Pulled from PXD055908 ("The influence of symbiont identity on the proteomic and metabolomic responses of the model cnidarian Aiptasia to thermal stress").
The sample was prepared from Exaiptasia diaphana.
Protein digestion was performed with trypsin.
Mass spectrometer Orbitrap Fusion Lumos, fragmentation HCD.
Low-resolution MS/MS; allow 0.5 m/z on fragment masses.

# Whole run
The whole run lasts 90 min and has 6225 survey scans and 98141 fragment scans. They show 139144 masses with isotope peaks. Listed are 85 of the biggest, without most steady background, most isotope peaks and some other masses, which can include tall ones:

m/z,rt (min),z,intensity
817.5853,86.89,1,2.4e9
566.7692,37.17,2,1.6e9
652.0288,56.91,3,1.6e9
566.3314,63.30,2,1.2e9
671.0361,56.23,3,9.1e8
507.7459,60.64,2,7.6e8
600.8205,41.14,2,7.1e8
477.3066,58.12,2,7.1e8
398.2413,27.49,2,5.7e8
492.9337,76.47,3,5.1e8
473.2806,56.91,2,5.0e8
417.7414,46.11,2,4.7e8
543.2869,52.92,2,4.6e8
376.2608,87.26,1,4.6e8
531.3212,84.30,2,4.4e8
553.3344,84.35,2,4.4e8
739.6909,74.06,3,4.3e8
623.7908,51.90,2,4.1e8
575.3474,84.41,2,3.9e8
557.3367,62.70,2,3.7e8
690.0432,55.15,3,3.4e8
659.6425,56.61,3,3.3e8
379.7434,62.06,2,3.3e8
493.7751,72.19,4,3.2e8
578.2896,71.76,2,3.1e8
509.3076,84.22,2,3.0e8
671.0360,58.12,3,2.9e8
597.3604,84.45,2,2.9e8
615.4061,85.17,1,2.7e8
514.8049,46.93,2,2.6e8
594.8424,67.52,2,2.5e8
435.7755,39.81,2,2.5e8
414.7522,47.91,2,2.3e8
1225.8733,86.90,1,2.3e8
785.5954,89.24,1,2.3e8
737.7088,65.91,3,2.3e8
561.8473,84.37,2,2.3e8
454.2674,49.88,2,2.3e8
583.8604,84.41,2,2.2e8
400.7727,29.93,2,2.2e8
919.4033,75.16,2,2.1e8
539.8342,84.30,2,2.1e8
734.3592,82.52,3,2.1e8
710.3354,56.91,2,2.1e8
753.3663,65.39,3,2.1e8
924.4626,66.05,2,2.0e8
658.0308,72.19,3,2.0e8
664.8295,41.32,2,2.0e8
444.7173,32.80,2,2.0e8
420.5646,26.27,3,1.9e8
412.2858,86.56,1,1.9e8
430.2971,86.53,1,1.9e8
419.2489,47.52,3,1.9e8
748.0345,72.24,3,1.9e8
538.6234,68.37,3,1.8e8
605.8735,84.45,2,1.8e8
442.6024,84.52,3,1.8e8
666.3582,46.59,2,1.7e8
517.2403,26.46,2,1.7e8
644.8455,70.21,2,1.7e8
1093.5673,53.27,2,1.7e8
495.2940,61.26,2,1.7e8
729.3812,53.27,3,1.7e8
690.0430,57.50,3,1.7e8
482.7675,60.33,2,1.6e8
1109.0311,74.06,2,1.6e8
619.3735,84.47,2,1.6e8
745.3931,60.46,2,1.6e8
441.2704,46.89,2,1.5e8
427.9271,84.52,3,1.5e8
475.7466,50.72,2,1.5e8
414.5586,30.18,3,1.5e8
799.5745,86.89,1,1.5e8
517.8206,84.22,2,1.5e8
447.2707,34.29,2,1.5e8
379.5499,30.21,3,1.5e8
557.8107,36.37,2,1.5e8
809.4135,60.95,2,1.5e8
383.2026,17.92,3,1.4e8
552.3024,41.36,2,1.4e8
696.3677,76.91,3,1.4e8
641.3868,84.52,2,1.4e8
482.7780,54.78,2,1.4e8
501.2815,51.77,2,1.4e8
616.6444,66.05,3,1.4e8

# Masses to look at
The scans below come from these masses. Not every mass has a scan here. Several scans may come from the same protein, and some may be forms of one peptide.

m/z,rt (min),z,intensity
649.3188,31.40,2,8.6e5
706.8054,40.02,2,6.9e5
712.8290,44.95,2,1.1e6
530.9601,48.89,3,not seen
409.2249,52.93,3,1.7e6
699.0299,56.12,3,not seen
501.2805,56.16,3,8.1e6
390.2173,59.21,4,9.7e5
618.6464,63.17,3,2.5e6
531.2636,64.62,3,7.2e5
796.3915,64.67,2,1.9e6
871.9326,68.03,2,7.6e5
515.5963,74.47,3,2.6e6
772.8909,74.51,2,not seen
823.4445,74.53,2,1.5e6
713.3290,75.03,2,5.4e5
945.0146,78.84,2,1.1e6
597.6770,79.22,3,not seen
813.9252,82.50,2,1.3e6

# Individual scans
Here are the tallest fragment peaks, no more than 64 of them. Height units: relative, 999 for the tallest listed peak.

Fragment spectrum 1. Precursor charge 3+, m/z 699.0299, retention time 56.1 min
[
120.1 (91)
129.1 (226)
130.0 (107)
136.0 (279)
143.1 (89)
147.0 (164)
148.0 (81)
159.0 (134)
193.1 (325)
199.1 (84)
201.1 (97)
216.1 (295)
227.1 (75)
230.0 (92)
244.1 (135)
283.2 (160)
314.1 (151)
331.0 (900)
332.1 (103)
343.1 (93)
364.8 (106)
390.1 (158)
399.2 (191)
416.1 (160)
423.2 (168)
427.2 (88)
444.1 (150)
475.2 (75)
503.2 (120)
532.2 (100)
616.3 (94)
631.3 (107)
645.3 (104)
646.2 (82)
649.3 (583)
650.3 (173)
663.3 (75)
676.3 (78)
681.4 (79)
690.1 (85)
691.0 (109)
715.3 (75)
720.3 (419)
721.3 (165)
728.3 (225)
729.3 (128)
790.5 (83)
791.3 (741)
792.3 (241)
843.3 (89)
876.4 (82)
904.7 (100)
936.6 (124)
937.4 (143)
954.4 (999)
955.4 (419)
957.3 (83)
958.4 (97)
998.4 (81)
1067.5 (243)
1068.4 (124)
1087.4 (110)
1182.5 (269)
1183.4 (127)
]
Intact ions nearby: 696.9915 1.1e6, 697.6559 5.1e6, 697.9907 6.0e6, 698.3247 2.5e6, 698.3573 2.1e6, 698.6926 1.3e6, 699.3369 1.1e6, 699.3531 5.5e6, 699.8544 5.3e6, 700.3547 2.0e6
Shortlist:
1) GKVDYILSPYNDPGSGPVSK at M+2, 85%
2) something unlisted, 15%
From: Hemicentin-1-like (A0A913YN33)
Assignments: 147.0 y1+, 244.1 y5++, 631.3 y7+, 728.3 y8+, 364.8 y8++, 843.3 y9+, 957.3 y10+, 954.4 y18++, 143.1 b3++, 676.3 b6+, 876.4 b8+, 129.1 y1-H2O+, 216.1 y2-H2O+ or y4++, 136.0 Y immonium, 729.3 y8+ iso1

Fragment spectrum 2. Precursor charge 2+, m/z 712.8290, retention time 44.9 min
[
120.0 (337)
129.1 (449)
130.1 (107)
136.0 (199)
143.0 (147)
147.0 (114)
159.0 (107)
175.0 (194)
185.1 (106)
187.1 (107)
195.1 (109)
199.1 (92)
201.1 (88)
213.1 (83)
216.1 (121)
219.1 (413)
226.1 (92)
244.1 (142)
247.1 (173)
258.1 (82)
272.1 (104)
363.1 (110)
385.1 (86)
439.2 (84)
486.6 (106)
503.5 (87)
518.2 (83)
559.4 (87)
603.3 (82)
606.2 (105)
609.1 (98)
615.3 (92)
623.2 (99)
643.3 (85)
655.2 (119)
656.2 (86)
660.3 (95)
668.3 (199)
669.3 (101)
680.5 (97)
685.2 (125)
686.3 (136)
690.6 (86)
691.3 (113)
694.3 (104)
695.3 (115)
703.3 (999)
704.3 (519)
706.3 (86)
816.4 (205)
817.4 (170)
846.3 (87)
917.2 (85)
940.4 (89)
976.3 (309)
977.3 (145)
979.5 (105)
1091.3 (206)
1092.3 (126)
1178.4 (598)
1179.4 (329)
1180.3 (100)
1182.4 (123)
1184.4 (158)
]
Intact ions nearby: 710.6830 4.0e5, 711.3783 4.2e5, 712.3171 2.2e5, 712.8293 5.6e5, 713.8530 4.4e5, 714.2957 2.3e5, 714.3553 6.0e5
Shortlist:
1) VFSDC[+57.0215]LPNSTER, 99%
From: K Homology domain-containing protein (A0A913XIN7)
Assignments: 175.0 y1+, 606.2 y5+, 703.3 y6+, 816.4 y7+, 976.3 y8+, 1091.3 y9+, 1178.4 y10+, 247.1 b2+, 609.1 b5+, 685.2 y6-H2O+, 219.1 a2+, 120.0 F immonium, 977.3 y8+ iso1, 1092.3 y9+ iso1, 1179.4 y10+ iso1

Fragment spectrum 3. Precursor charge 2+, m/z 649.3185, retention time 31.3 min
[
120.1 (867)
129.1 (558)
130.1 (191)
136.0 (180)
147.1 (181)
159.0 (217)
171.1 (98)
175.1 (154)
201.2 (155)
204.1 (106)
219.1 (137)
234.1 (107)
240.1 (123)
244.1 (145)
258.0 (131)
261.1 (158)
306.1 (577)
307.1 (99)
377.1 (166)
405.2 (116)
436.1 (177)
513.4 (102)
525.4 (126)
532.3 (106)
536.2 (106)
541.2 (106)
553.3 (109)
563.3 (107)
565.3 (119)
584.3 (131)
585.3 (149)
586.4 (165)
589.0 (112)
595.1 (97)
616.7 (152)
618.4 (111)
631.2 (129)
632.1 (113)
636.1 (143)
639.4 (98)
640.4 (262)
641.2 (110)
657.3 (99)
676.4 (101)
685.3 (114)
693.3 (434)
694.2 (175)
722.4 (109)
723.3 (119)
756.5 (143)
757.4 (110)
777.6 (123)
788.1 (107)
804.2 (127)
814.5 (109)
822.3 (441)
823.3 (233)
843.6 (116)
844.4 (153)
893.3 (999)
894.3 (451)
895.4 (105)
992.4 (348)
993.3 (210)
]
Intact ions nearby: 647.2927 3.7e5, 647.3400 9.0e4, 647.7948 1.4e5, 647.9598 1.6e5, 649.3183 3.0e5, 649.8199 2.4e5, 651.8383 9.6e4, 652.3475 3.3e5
Shortlist:
1) TGFVAEGAETTSK, 99%
From: Uncharacterized protein (A0A913WPV5)
Assignments: 147.1 y1+, 234.1 y2+, 436.1 y4+, 565.3 y5+, 636.1 y6+, 693.3 y7+, 822.3 y8+, 893.3 y9+, 992.4 y10+, 159.0 b2+, 306.1 b3+, 405.2 b4+, 129.1 y1-H2O+, 377.1 a4+, 640.4 prec-H2O++, 120.1 F immonium, 694.2 y7+ iso1, 823.3 y8+ iso1, 894.3 y9+ iso1, 993.3 y10+ iso1

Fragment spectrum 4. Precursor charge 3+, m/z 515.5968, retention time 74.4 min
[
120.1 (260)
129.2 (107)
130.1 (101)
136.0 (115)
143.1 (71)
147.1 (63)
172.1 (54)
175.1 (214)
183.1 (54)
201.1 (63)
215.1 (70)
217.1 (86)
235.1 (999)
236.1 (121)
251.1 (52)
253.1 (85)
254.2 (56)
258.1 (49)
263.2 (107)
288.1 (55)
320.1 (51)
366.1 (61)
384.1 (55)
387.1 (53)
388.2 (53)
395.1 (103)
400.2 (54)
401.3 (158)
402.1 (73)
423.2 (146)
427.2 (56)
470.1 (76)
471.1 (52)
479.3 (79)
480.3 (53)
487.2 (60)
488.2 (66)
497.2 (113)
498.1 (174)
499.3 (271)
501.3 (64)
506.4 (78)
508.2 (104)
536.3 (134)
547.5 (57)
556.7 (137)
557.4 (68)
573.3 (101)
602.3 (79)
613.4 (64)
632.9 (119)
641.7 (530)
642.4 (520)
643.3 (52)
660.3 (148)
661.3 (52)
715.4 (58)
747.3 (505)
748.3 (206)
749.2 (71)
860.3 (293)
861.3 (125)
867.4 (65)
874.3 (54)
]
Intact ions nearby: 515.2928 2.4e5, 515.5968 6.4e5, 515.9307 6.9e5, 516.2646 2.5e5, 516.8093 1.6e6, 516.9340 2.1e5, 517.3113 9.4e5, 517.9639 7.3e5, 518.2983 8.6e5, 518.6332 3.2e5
Shortlist:
1) DFGLDHLSSGDLLR, 99%
From: GTP:AMP phosphotransferase, mitochondrial (A0A913Y647)
Assignments: 175.1 y1+, 288.1 y2+, 401.3 y3+, 573.3 y5+, 660.3 y6+, 747.3 y7+, 860.3 y8+, 556.7 y10++, 613.4 y11++, 641.7 y12++, 715.4 y13++, 263.2 b2+, 320.1 b3+, 217.1 b4++, 498.1 y4-H2O+, 632.9 y12-H2O++, 235.1 a2+, 499.3 y9++ or y4-NH3+, 120.1 F immonium, 661.3 y6+ iso1, 748.3 y7+ iso1, 861.3 y8+ iso1

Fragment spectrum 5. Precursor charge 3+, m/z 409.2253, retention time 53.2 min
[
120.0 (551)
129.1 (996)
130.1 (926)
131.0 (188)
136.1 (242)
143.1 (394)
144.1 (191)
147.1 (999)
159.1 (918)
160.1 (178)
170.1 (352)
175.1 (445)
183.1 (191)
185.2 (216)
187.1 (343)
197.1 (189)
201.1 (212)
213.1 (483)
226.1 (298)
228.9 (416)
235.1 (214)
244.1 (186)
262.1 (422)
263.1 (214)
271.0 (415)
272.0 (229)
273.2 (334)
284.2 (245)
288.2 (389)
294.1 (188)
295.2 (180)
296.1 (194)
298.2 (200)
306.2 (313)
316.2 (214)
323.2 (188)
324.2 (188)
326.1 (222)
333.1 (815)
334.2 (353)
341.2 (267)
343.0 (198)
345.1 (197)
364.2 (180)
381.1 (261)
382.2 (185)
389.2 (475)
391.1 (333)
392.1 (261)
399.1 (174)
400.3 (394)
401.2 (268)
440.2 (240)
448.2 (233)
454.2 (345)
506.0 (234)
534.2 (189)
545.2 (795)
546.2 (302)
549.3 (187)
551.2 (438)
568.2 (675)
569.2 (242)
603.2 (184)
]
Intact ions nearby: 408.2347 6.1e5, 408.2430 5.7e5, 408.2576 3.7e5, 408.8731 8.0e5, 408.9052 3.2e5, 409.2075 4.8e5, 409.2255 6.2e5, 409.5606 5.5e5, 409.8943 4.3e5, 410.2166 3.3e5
Shortlist:
1) KPDINLPDWK, 99%
From: PDZ domain-containing protein (A0A913X8C2)
Assignments: 147.1 y1+, 333.1 y2+, 448.2 y3+, 545.2 y4+, 549.3 y9++, 226.1 b2+, 454.2 b4+, 568.2 b5+, 129.1 y1-H2O+, 316.2 y2-NH3+, 341.2 b3+ or b6++, 159.1 W immonium, 546.2 y4+ iso1, 569.2 b5+ iso1

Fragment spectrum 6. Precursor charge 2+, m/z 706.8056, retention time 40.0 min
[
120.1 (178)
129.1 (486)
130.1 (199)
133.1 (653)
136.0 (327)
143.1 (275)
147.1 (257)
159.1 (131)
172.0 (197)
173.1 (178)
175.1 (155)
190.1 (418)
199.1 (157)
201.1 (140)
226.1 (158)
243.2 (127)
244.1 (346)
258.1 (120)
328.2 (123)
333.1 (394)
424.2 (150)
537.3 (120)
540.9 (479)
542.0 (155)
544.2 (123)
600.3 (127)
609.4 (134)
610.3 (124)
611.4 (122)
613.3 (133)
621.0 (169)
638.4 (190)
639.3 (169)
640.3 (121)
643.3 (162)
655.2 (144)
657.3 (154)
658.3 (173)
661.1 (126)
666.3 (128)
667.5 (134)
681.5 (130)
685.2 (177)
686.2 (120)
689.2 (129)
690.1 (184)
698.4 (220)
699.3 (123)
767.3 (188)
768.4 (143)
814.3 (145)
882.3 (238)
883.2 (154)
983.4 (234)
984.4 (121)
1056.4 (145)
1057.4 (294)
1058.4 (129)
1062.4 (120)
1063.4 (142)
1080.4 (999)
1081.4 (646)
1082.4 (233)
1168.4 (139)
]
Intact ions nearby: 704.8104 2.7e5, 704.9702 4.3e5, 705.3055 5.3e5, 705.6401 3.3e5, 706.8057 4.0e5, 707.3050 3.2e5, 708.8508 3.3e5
Shortlist:
1) DGC[+57.0215]PTDETLNYK, 99%
From: ZP domain-containing protein (A0A913X4H4)
Assignments: 147.1 y1+, 424.2 y3+, 537.3 y4+, 638.4 y5+, 767.3 y6+, 882.3 y7+, 983.4 y8+, 1080.4 y9+, 540.9 y9++, 621.0 y10++, 173.1 b2+, 333.1 b3+, 129.1 y1-H2O+, 136.0 Y immonium, 883.2 y7+ iso1, 984.4 y8+ iso1, 1081.4 y9+ iso1

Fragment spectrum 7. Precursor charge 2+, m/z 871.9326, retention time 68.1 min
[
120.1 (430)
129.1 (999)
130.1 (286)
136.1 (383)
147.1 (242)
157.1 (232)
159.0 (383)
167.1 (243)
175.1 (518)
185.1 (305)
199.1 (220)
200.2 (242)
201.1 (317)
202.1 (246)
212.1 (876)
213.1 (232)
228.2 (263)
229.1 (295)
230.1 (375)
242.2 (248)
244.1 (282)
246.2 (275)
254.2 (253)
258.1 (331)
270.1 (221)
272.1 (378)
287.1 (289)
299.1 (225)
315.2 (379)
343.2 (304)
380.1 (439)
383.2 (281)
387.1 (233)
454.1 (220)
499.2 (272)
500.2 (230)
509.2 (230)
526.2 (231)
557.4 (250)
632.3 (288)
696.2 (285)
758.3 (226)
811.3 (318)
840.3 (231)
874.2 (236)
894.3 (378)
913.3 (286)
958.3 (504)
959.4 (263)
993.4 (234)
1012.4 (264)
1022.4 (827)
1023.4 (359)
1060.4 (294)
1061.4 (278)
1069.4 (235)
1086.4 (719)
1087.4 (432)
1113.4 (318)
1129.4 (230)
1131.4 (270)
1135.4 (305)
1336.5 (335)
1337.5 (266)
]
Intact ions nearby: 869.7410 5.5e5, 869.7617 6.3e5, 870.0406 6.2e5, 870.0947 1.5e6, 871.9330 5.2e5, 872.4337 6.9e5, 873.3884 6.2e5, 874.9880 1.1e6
Shortlist:
1) ASAISNIQFDQM[+15.9949]FVR, 99%
From: Hemicentin-1-like (A0A913YN33)
Assignments: 175.1 y1+, 696.2 y5+, 811.3 y6+, 958.3 y7+, 1086.4 y8+, 159.0 b2+, 230.1 b3+, 343.2 b4+, 157.1 y1-H2O+, 212.1 b3-H2O+, 526.2 b6-H2O+, 315.2 a4+, 120.1 F immonium, 959.4 y7+ iso1, 1087.4 y8+ iso1

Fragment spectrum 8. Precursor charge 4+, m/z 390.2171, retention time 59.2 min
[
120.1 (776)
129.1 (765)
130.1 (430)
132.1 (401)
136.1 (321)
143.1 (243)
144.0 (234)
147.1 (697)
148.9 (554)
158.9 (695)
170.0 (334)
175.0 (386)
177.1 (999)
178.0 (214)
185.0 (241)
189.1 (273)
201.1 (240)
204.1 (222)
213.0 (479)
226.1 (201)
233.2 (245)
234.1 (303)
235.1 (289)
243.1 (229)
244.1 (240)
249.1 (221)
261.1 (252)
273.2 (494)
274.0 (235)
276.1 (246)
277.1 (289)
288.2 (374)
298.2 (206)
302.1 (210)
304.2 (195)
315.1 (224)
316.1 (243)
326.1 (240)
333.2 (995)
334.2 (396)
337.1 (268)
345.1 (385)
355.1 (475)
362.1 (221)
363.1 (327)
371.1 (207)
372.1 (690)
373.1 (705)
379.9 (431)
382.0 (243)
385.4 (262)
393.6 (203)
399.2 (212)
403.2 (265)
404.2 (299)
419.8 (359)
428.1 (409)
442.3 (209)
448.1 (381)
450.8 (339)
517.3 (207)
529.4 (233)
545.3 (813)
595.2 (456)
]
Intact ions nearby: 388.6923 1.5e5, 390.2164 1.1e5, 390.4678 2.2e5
Shortlist:
1) FKKPD[+57.0215]INLPDWK, 50%
2) [+57.0215]-FKKPDINLPDWK, 35%
3) something unlisted, 15%
From: PDZ domain-containing protein (A0A913X8C2)
Assignments, assuming the first: 147.1 y1+, 333.2 y2+, 448.1 y3+, 545.3 y4+, 529.4 y8++, 276.1 b2+, 404.2 b3+, 337.1 b5++, 450.8 b7++, 129.1 y1-H2O+, 316.1 y2-NH3+, 120.1 F immonium, 158.9 W immonium

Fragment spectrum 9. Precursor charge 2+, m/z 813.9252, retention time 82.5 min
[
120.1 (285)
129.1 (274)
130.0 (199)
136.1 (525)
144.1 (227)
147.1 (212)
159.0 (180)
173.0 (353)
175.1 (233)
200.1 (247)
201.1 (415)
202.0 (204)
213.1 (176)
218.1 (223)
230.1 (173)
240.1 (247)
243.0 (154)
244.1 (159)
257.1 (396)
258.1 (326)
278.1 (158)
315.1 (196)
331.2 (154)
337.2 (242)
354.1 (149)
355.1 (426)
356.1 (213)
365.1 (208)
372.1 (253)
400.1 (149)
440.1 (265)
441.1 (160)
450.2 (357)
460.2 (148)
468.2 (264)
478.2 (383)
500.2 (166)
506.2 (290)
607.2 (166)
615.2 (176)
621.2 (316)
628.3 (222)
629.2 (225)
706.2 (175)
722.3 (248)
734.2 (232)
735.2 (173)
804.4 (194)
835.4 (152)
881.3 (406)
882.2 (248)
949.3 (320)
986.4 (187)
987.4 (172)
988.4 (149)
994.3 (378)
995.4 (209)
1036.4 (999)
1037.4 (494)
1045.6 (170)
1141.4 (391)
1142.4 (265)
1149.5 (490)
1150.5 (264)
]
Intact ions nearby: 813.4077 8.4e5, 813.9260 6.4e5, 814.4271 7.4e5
Shortlist:
1) LSGGYLSNLDEFIAK, 99%
From: Histone acetyltransferase type B catalytic subunit (A0A913WZH5)
Assignments: 147.1 y1+, 218.1 y2+, 331.2 y3+, 607.2 y5+, 722.3 y6+, 835.4 y7+, 949.3 y8+, 1036.4 y9+, 201.1 b2+, 315.1 b4+, 129.1 y1-H2O+, 200.1 y2-H2O+, 240.1 b3-H2O+, 460.2 b5-H2O+, 173.0 a2+, 230.1 a3+, 450.2 a5+, 478.2 y4+ or b5+, 1149.5 y10+ or b11+, 120.1 F immonium, 136.1 Y immonium, 1037.4 y9+ iso1

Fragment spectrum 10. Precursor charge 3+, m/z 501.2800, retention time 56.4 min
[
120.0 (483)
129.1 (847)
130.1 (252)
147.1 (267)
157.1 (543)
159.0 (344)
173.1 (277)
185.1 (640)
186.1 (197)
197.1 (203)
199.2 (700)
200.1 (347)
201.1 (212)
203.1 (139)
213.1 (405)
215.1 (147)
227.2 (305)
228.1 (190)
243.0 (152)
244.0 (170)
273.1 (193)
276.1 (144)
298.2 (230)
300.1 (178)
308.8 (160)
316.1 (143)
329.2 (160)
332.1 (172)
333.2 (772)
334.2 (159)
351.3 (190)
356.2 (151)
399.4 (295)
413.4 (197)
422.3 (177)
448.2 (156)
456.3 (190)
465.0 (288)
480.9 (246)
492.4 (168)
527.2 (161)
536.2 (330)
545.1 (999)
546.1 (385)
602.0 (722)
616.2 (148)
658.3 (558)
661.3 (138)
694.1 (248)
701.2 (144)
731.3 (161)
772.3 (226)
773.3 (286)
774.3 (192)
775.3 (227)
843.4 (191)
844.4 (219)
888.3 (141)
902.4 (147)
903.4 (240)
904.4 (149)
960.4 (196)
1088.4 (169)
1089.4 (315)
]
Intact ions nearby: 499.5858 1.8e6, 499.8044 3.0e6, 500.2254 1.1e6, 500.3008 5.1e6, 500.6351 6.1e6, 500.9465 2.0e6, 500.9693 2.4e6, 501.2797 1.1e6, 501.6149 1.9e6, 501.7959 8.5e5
Shortlist:
1) FKKPDINLPDWK at M+1, 99%
From: PDZ domain-containing protein (A0A913X8C2)
Assignments: 147.1 y1+, 333.2 y2+, 448.2 y3+, 545.1 y4+, 273.1 y4++, 658.3 y5+, 772.3 y6+, 276.1 b2+, 616.2 b5+, 308.8 b5++, 244.0 b6+++, 843.4 b7+, 422.3 b7++, 129.1 y1-H2O+, 316.1 y2-NH3+, 356.2 b6-H2O++, 413.4 b7-H2O++, 527.2 b9++ or y4-H2O+, 120.0 F immonium, 159.0 W immonium, 546.1 y4+ iso1

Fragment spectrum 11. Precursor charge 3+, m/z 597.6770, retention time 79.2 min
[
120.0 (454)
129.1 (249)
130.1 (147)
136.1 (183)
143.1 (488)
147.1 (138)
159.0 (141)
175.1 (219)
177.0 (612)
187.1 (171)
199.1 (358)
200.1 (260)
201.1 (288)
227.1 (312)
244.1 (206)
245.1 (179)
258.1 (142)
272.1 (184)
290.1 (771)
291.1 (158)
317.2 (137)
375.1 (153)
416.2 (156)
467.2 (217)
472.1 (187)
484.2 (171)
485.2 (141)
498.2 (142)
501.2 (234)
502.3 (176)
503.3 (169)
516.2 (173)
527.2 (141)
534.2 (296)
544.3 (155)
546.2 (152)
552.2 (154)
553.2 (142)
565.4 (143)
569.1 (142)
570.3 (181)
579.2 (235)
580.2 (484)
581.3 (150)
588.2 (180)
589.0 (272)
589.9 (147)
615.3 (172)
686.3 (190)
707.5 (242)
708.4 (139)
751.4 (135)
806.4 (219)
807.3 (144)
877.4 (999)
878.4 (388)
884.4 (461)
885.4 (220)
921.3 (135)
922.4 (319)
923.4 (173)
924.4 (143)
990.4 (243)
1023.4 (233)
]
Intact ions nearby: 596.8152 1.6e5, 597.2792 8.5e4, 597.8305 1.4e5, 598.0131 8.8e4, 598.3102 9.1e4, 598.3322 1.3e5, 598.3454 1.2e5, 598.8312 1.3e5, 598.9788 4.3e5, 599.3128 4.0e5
Shortlist:
1) ILTITAM[+15.9949]M[+15.9949]PTALTILR, 90%
From: K Homology domain-containing protein (A0A913XIN7)
Assignments: 175.1 y1+, 201.1 y3++, 615.3 y5+, 686.3 y6+, 884.4 y8+, 516.2 y9++, 227.1 b2+, 589.0 b11++, 484.2 y4-H2O+, 199.1 a2+, 885.4 y8+ iso1

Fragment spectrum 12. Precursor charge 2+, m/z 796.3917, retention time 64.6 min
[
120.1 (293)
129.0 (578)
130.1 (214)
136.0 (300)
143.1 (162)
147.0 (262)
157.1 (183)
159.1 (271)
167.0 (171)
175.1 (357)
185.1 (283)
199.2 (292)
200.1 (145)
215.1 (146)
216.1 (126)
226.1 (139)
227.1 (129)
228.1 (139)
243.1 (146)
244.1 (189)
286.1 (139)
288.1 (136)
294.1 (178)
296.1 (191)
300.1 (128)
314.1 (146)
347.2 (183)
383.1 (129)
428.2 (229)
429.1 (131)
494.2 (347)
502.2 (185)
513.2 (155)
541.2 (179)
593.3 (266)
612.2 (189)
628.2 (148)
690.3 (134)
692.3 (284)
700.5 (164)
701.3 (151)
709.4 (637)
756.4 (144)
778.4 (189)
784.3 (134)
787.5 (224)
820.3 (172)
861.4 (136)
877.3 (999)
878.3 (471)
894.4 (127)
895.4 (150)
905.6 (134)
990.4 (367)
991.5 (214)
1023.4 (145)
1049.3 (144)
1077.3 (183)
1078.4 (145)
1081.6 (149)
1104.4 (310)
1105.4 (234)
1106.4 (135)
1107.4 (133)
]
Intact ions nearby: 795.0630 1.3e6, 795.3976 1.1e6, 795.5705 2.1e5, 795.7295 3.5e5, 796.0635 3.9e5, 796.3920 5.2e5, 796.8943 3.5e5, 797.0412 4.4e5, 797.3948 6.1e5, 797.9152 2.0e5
Shortlist:
1) SSPSENLGQVVFGDR, 99%
From: Transmembrane 9 superfamily member (A0A913Y248)
Assignments: 347.2 y3+, 494.2 y4+, 593.3 y5+, 692.3 y6+, 820.3 y7+, 877.3 y8+, 990.4 y9+, 1104.4 y10+, 709.4 y13++, 147.0 a2+, 244.1 a3+, 157.1 b2-H2O+ or y1-H2O+, 175.1 y1+ or b2+, 787.5 prec-H2O++, 120.1 F immonium, 878.3 y8+ iso1, 991.5 y9+ iso1, 1105.4 y10+ iso1

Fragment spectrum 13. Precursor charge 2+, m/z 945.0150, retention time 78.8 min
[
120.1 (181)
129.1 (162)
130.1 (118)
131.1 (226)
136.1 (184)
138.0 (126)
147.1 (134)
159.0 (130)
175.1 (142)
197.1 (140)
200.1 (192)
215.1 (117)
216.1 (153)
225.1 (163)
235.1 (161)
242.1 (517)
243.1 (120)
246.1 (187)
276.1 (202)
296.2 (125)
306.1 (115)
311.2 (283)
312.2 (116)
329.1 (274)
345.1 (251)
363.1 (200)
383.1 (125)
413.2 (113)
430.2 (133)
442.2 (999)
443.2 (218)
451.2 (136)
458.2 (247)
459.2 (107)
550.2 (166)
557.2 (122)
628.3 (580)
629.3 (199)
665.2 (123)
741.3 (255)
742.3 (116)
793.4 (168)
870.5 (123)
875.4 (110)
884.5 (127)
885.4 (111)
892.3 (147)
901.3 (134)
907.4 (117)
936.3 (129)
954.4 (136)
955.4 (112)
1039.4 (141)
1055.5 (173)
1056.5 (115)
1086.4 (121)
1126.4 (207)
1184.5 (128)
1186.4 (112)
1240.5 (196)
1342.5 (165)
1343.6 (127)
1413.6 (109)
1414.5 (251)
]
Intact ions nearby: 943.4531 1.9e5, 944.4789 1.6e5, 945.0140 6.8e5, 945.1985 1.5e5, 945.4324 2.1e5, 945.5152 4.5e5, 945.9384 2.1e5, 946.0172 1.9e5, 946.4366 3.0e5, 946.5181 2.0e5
Shortlist:
1) LQSFAGTETNVIWPVVK, 99%
From: GTP:AMP phosphotransferase, mitochondrial (A0A913Y647)
Assignments: 147.1 y1+, 246.1 y2+, 345.1 y3+, 442.2 y4+, 628.3 y5+, 741.3 y6+, 954.4 y8+, 1055.5 y9+, 1184.5 y10+, 1342.5 y12+, 1413.6 y13+, 242.1 b2+, 329.1 b3+, 225.1 b2-NH3+, 458.2 b4-H2O+, 907.4 a9+, 159.0 W immonium, 443.2 y4+ iso1, 629.3 y5+ iso1, 742.3 y6+ iso1, 1056.5 y9+ iso1, 1343.6 y12+ iso1

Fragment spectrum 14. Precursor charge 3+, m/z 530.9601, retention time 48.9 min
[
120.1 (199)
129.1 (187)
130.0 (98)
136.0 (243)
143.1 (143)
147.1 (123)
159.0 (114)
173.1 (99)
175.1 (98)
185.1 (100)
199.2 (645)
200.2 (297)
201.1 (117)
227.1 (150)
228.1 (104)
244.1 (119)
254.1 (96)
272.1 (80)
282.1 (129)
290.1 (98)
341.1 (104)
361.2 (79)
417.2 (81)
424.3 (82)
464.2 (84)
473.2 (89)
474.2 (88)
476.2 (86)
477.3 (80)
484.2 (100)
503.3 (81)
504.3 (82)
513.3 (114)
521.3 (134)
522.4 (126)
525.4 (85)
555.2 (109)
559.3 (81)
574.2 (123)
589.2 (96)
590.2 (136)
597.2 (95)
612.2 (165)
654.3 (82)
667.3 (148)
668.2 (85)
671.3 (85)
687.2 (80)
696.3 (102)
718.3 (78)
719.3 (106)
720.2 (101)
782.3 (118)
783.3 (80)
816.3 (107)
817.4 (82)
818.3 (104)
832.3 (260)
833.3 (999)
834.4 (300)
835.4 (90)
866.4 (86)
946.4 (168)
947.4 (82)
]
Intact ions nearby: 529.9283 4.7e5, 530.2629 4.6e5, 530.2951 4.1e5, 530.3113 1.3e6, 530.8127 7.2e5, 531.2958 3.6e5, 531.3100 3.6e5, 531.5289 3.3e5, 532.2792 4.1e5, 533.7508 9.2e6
Shortlist:
1) RDPDGALGLVIAHEK, 99%
From: PDZ domain-containing protein (A0A913X8C2)
Assignments: 147.1 y1+, 597.2 y5+, 696.3 y6+, 866.4 y8+, 718.3 y14++, 272.1 b2+, 185.1 b3++, 612.2 b6+, 782.3 b8+, 254.1 b2-H2O+, 244.1 a2+, 341.1 a3+, 129.1 a1+ or y1-H2O+, 484.2 y4+ or b4+

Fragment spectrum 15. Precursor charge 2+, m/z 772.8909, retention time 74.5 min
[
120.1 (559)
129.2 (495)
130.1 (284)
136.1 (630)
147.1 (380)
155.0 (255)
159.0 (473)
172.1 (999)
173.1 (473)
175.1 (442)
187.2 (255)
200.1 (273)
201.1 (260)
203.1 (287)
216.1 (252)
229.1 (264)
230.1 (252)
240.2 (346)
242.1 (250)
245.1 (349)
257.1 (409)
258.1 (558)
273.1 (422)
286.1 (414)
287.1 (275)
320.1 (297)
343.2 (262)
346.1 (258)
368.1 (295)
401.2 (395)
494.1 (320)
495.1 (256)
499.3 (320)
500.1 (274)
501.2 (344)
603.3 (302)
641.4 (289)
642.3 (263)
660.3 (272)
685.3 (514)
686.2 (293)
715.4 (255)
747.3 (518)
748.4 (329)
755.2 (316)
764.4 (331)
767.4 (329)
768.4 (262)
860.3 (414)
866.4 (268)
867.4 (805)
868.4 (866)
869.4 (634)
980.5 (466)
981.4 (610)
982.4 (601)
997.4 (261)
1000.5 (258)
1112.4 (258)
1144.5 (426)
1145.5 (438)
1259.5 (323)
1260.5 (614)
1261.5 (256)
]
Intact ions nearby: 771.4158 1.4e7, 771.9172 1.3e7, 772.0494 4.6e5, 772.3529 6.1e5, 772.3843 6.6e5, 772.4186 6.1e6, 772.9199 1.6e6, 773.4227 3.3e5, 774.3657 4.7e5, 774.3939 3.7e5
Same neutral mass as scan 4, in a different charge state and at about the same time. The peaks in common include scan 4's b3+, y1+, y3+, y6+, y7+, y8+ and y13++.
Shortlist:
1) DFGLDHLSSGDLLR, 99%
From: GTP:AMP phosphotransferase, mitochondrial (A0A913Y647)
Assignments: 175.1 y1+, 401.2 y3+, 660.3 y6+, 747.3 y7+, 860.3 y8+, 997.4 y9+, 1112.4 y10+, 715.4 y13++, 320.1 b3+, 685.3 b6+, 1144.5 b11+, 245.1 b2-H2O+, 867.4 b8-H2O+, 499.3 y9++ or y4-NH3+, 120.1 F immonium, 686.2 b6+ iso1, 748.4 y7+ iso1

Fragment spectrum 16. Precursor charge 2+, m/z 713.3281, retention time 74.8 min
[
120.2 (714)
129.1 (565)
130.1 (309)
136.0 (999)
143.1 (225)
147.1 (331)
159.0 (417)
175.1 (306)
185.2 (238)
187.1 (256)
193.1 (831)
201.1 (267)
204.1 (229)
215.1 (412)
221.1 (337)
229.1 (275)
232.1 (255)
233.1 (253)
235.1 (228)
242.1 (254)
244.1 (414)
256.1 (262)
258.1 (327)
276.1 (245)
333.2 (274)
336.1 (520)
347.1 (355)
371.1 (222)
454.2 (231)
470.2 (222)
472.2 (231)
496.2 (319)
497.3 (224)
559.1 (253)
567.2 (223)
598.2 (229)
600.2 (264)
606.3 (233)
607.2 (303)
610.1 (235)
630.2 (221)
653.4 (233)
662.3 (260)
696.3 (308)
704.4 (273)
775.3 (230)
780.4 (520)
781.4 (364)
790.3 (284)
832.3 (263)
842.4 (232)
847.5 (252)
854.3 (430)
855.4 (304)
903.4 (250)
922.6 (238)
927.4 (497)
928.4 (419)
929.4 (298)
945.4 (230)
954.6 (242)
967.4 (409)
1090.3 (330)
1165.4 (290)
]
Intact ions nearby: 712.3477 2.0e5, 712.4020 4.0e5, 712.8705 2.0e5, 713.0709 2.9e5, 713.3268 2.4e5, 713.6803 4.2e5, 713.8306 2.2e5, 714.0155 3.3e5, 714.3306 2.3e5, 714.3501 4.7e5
Shortlist:
1) GYDYFGVQYWK, 99%
From: Hemicentin-1-like (A0A913YN33)
Assignments: 147.1 y1+, 333.2 y2+, 496.2 y3+, 780.4 y6+, 927.4 y7+, 221.1 b2+, 336.1 b3+, 129.1 y1-H2O+, 606.3 y4-H2O+, 193.1 a2+, 704.4 prec-H2O++, 120.2 F immonium, 136.0 Y immonium, 159.0 W immonium

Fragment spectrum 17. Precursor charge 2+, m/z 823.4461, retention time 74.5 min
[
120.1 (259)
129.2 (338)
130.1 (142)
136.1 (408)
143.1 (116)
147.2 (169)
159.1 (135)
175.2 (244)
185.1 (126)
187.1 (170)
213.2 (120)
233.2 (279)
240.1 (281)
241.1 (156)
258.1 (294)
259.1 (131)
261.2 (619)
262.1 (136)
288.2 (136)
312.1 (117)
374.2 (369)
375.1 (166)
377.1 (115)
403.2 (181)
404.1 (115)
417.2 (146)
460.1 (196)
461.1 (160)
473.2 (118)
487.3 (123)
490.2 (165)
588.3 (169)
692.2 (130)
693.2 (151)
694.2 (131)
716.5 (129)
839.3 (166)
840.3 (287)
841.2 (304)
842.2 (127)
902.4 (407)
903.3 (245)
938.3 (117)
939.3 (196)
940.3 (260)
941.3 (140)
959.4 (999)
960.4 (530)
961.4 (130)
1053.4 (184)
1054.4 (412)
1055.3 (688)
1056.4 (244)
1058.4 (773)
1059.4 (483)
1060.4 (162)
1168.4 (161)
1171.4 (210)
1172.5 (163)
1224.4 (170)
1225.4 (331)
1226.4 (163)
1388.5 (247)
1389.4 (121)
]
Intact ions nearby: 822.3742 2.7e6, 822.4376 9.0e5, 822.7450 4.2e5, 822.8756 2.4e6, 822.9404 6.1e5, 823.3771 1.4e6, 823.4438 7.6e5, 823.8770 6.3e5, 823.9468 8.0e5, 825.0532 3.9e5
Shortlist:
1) DVPYIVGPTVDTTLR, 99%
From: PDZ domain-containing protein (A0A913X8C2)
Assignments: 175.2 y1+, 288.2 y2+, 490.2 y4+, 403.2 y7++, 902.4 y8+, 959.4 y9+, 1058.4 y10+, 1171.4 y11+, 716.5 y13++, 312.1 b3+, 588.3 b5+, 841.2 b8+, 473.2 y4-NH3+, 187.1 a2+, 136.1 Y immonium, 842.2 b8+ iso1, 903.3 y8+ iso1, 960.4 y9+ iso1, 1059.4 y10+ iso1, 1172.5 y11+ iso1

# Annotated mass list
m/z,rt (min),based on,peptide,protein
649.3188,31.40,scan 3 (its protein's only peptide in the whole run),TGFVAEGAETTSK,Uncharacterized protein (A0A913WPV5) (rests on one peptide)
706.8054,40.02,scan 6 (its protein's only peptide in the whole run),DGC[+57.0215]PTDETLNYK,ZP domain-containing protein (A0A913X4H4) (rests on one peptide)
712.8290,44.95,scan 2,VFSDC[+57.0215]LPNSTER,K Homology domain-containing protein (A0A913XIN7)
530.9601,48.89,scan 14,RDPDGALGLVIAHEK,PDZ domain-containing protein (A0A913X8C2)
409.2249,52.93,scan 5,KPDINLPDWK,PDZ domain-containing protein (A0A913X8C2)
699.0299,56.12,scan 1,GKVDYILSPYNDPGSGPVSK at M+2,Hemicentin-1-like (A0A913YN33)
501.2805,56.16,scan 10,FKKPDINLPDWK at M+1,PDZ domain-containing protein (A0A913X8C2)
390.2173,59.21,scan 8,FKKPD[+57.0215]INLPDWK (site uncertain),PDZ domain-containing protein (A0A913X8C2)
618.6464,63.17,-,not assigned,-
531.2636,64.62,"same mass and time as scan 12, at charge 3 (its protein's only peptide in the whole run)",SSPSENLGQVVFGDR,Transmembrane 9 superfamily member (A0A913Y248) (rests on one peptide)
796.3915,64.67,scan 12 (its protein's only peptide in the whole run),SSPSENLGQVVFGDR,Transmembrane 9 superfamily member (A0A913Y248) (rests on one peptide)
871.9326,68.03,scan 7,ASAISNIQFDQM[+15.9949]FVR,Hemicentin-1-like (A0A913YN33)
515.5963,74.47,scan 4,DFGLDHLSSGDLLR,"GTP:AMP phosphotransferase, mitochondrial (A0A913Y647)"
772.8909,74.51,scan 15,DFGLDHLSSGDLLR,"GTP:AMP phosphotransferase, mitochondrial (A0A913Y647)"
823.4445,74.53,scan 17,DVPYIVGPTVDTTLR,PDZ domain-containing protein (A0A913X8C2)
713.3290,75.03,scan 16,GYDYFGVQYWK,Hemicentin-1-like (A0A913YN33)
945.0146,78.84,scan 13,LQSFAGTETNVIWPVVK,"GTP:AMP phosphotransferase, mitochondrial (A0A913Y647)"
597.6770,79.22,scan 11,ILTITAM[+15.9949]M[+15.9949]PTALTILR,K Homology domain-containing protein (A0A913XIN7)
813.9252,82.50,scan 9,LSGGYLSNLDEFIAK,Histone acetyltransferase type B catalytic subunit (A0A913WZH5)

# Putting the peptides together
- Scans 1, 7 and 16: 3 peptides of Hemicentin-1-like (A0A913YN33). These scans cover residues 61-71, 484-503 and 734-748 of its 947 residues.
- Scans 2 and 11: 2 peptides of K Homology domain-containing protein (A0A913XIN7). These scans cover residues 110-125 and 178-189 of its 408 residues.
- Scans 4, 13 and 15: 2 peptides of GTP:AMP phosphotransferase, mitochondrial (A0A913Y647). These scans cover residues 18-31 and 180-196 of its 207 residues.
- Scans 5, 8, 10, 14 and 17: 4 peptides of PDZ domain-containing protein (A0A913X8C2). These scans cover residues 164-193 and 842-853 of its 2006 residues.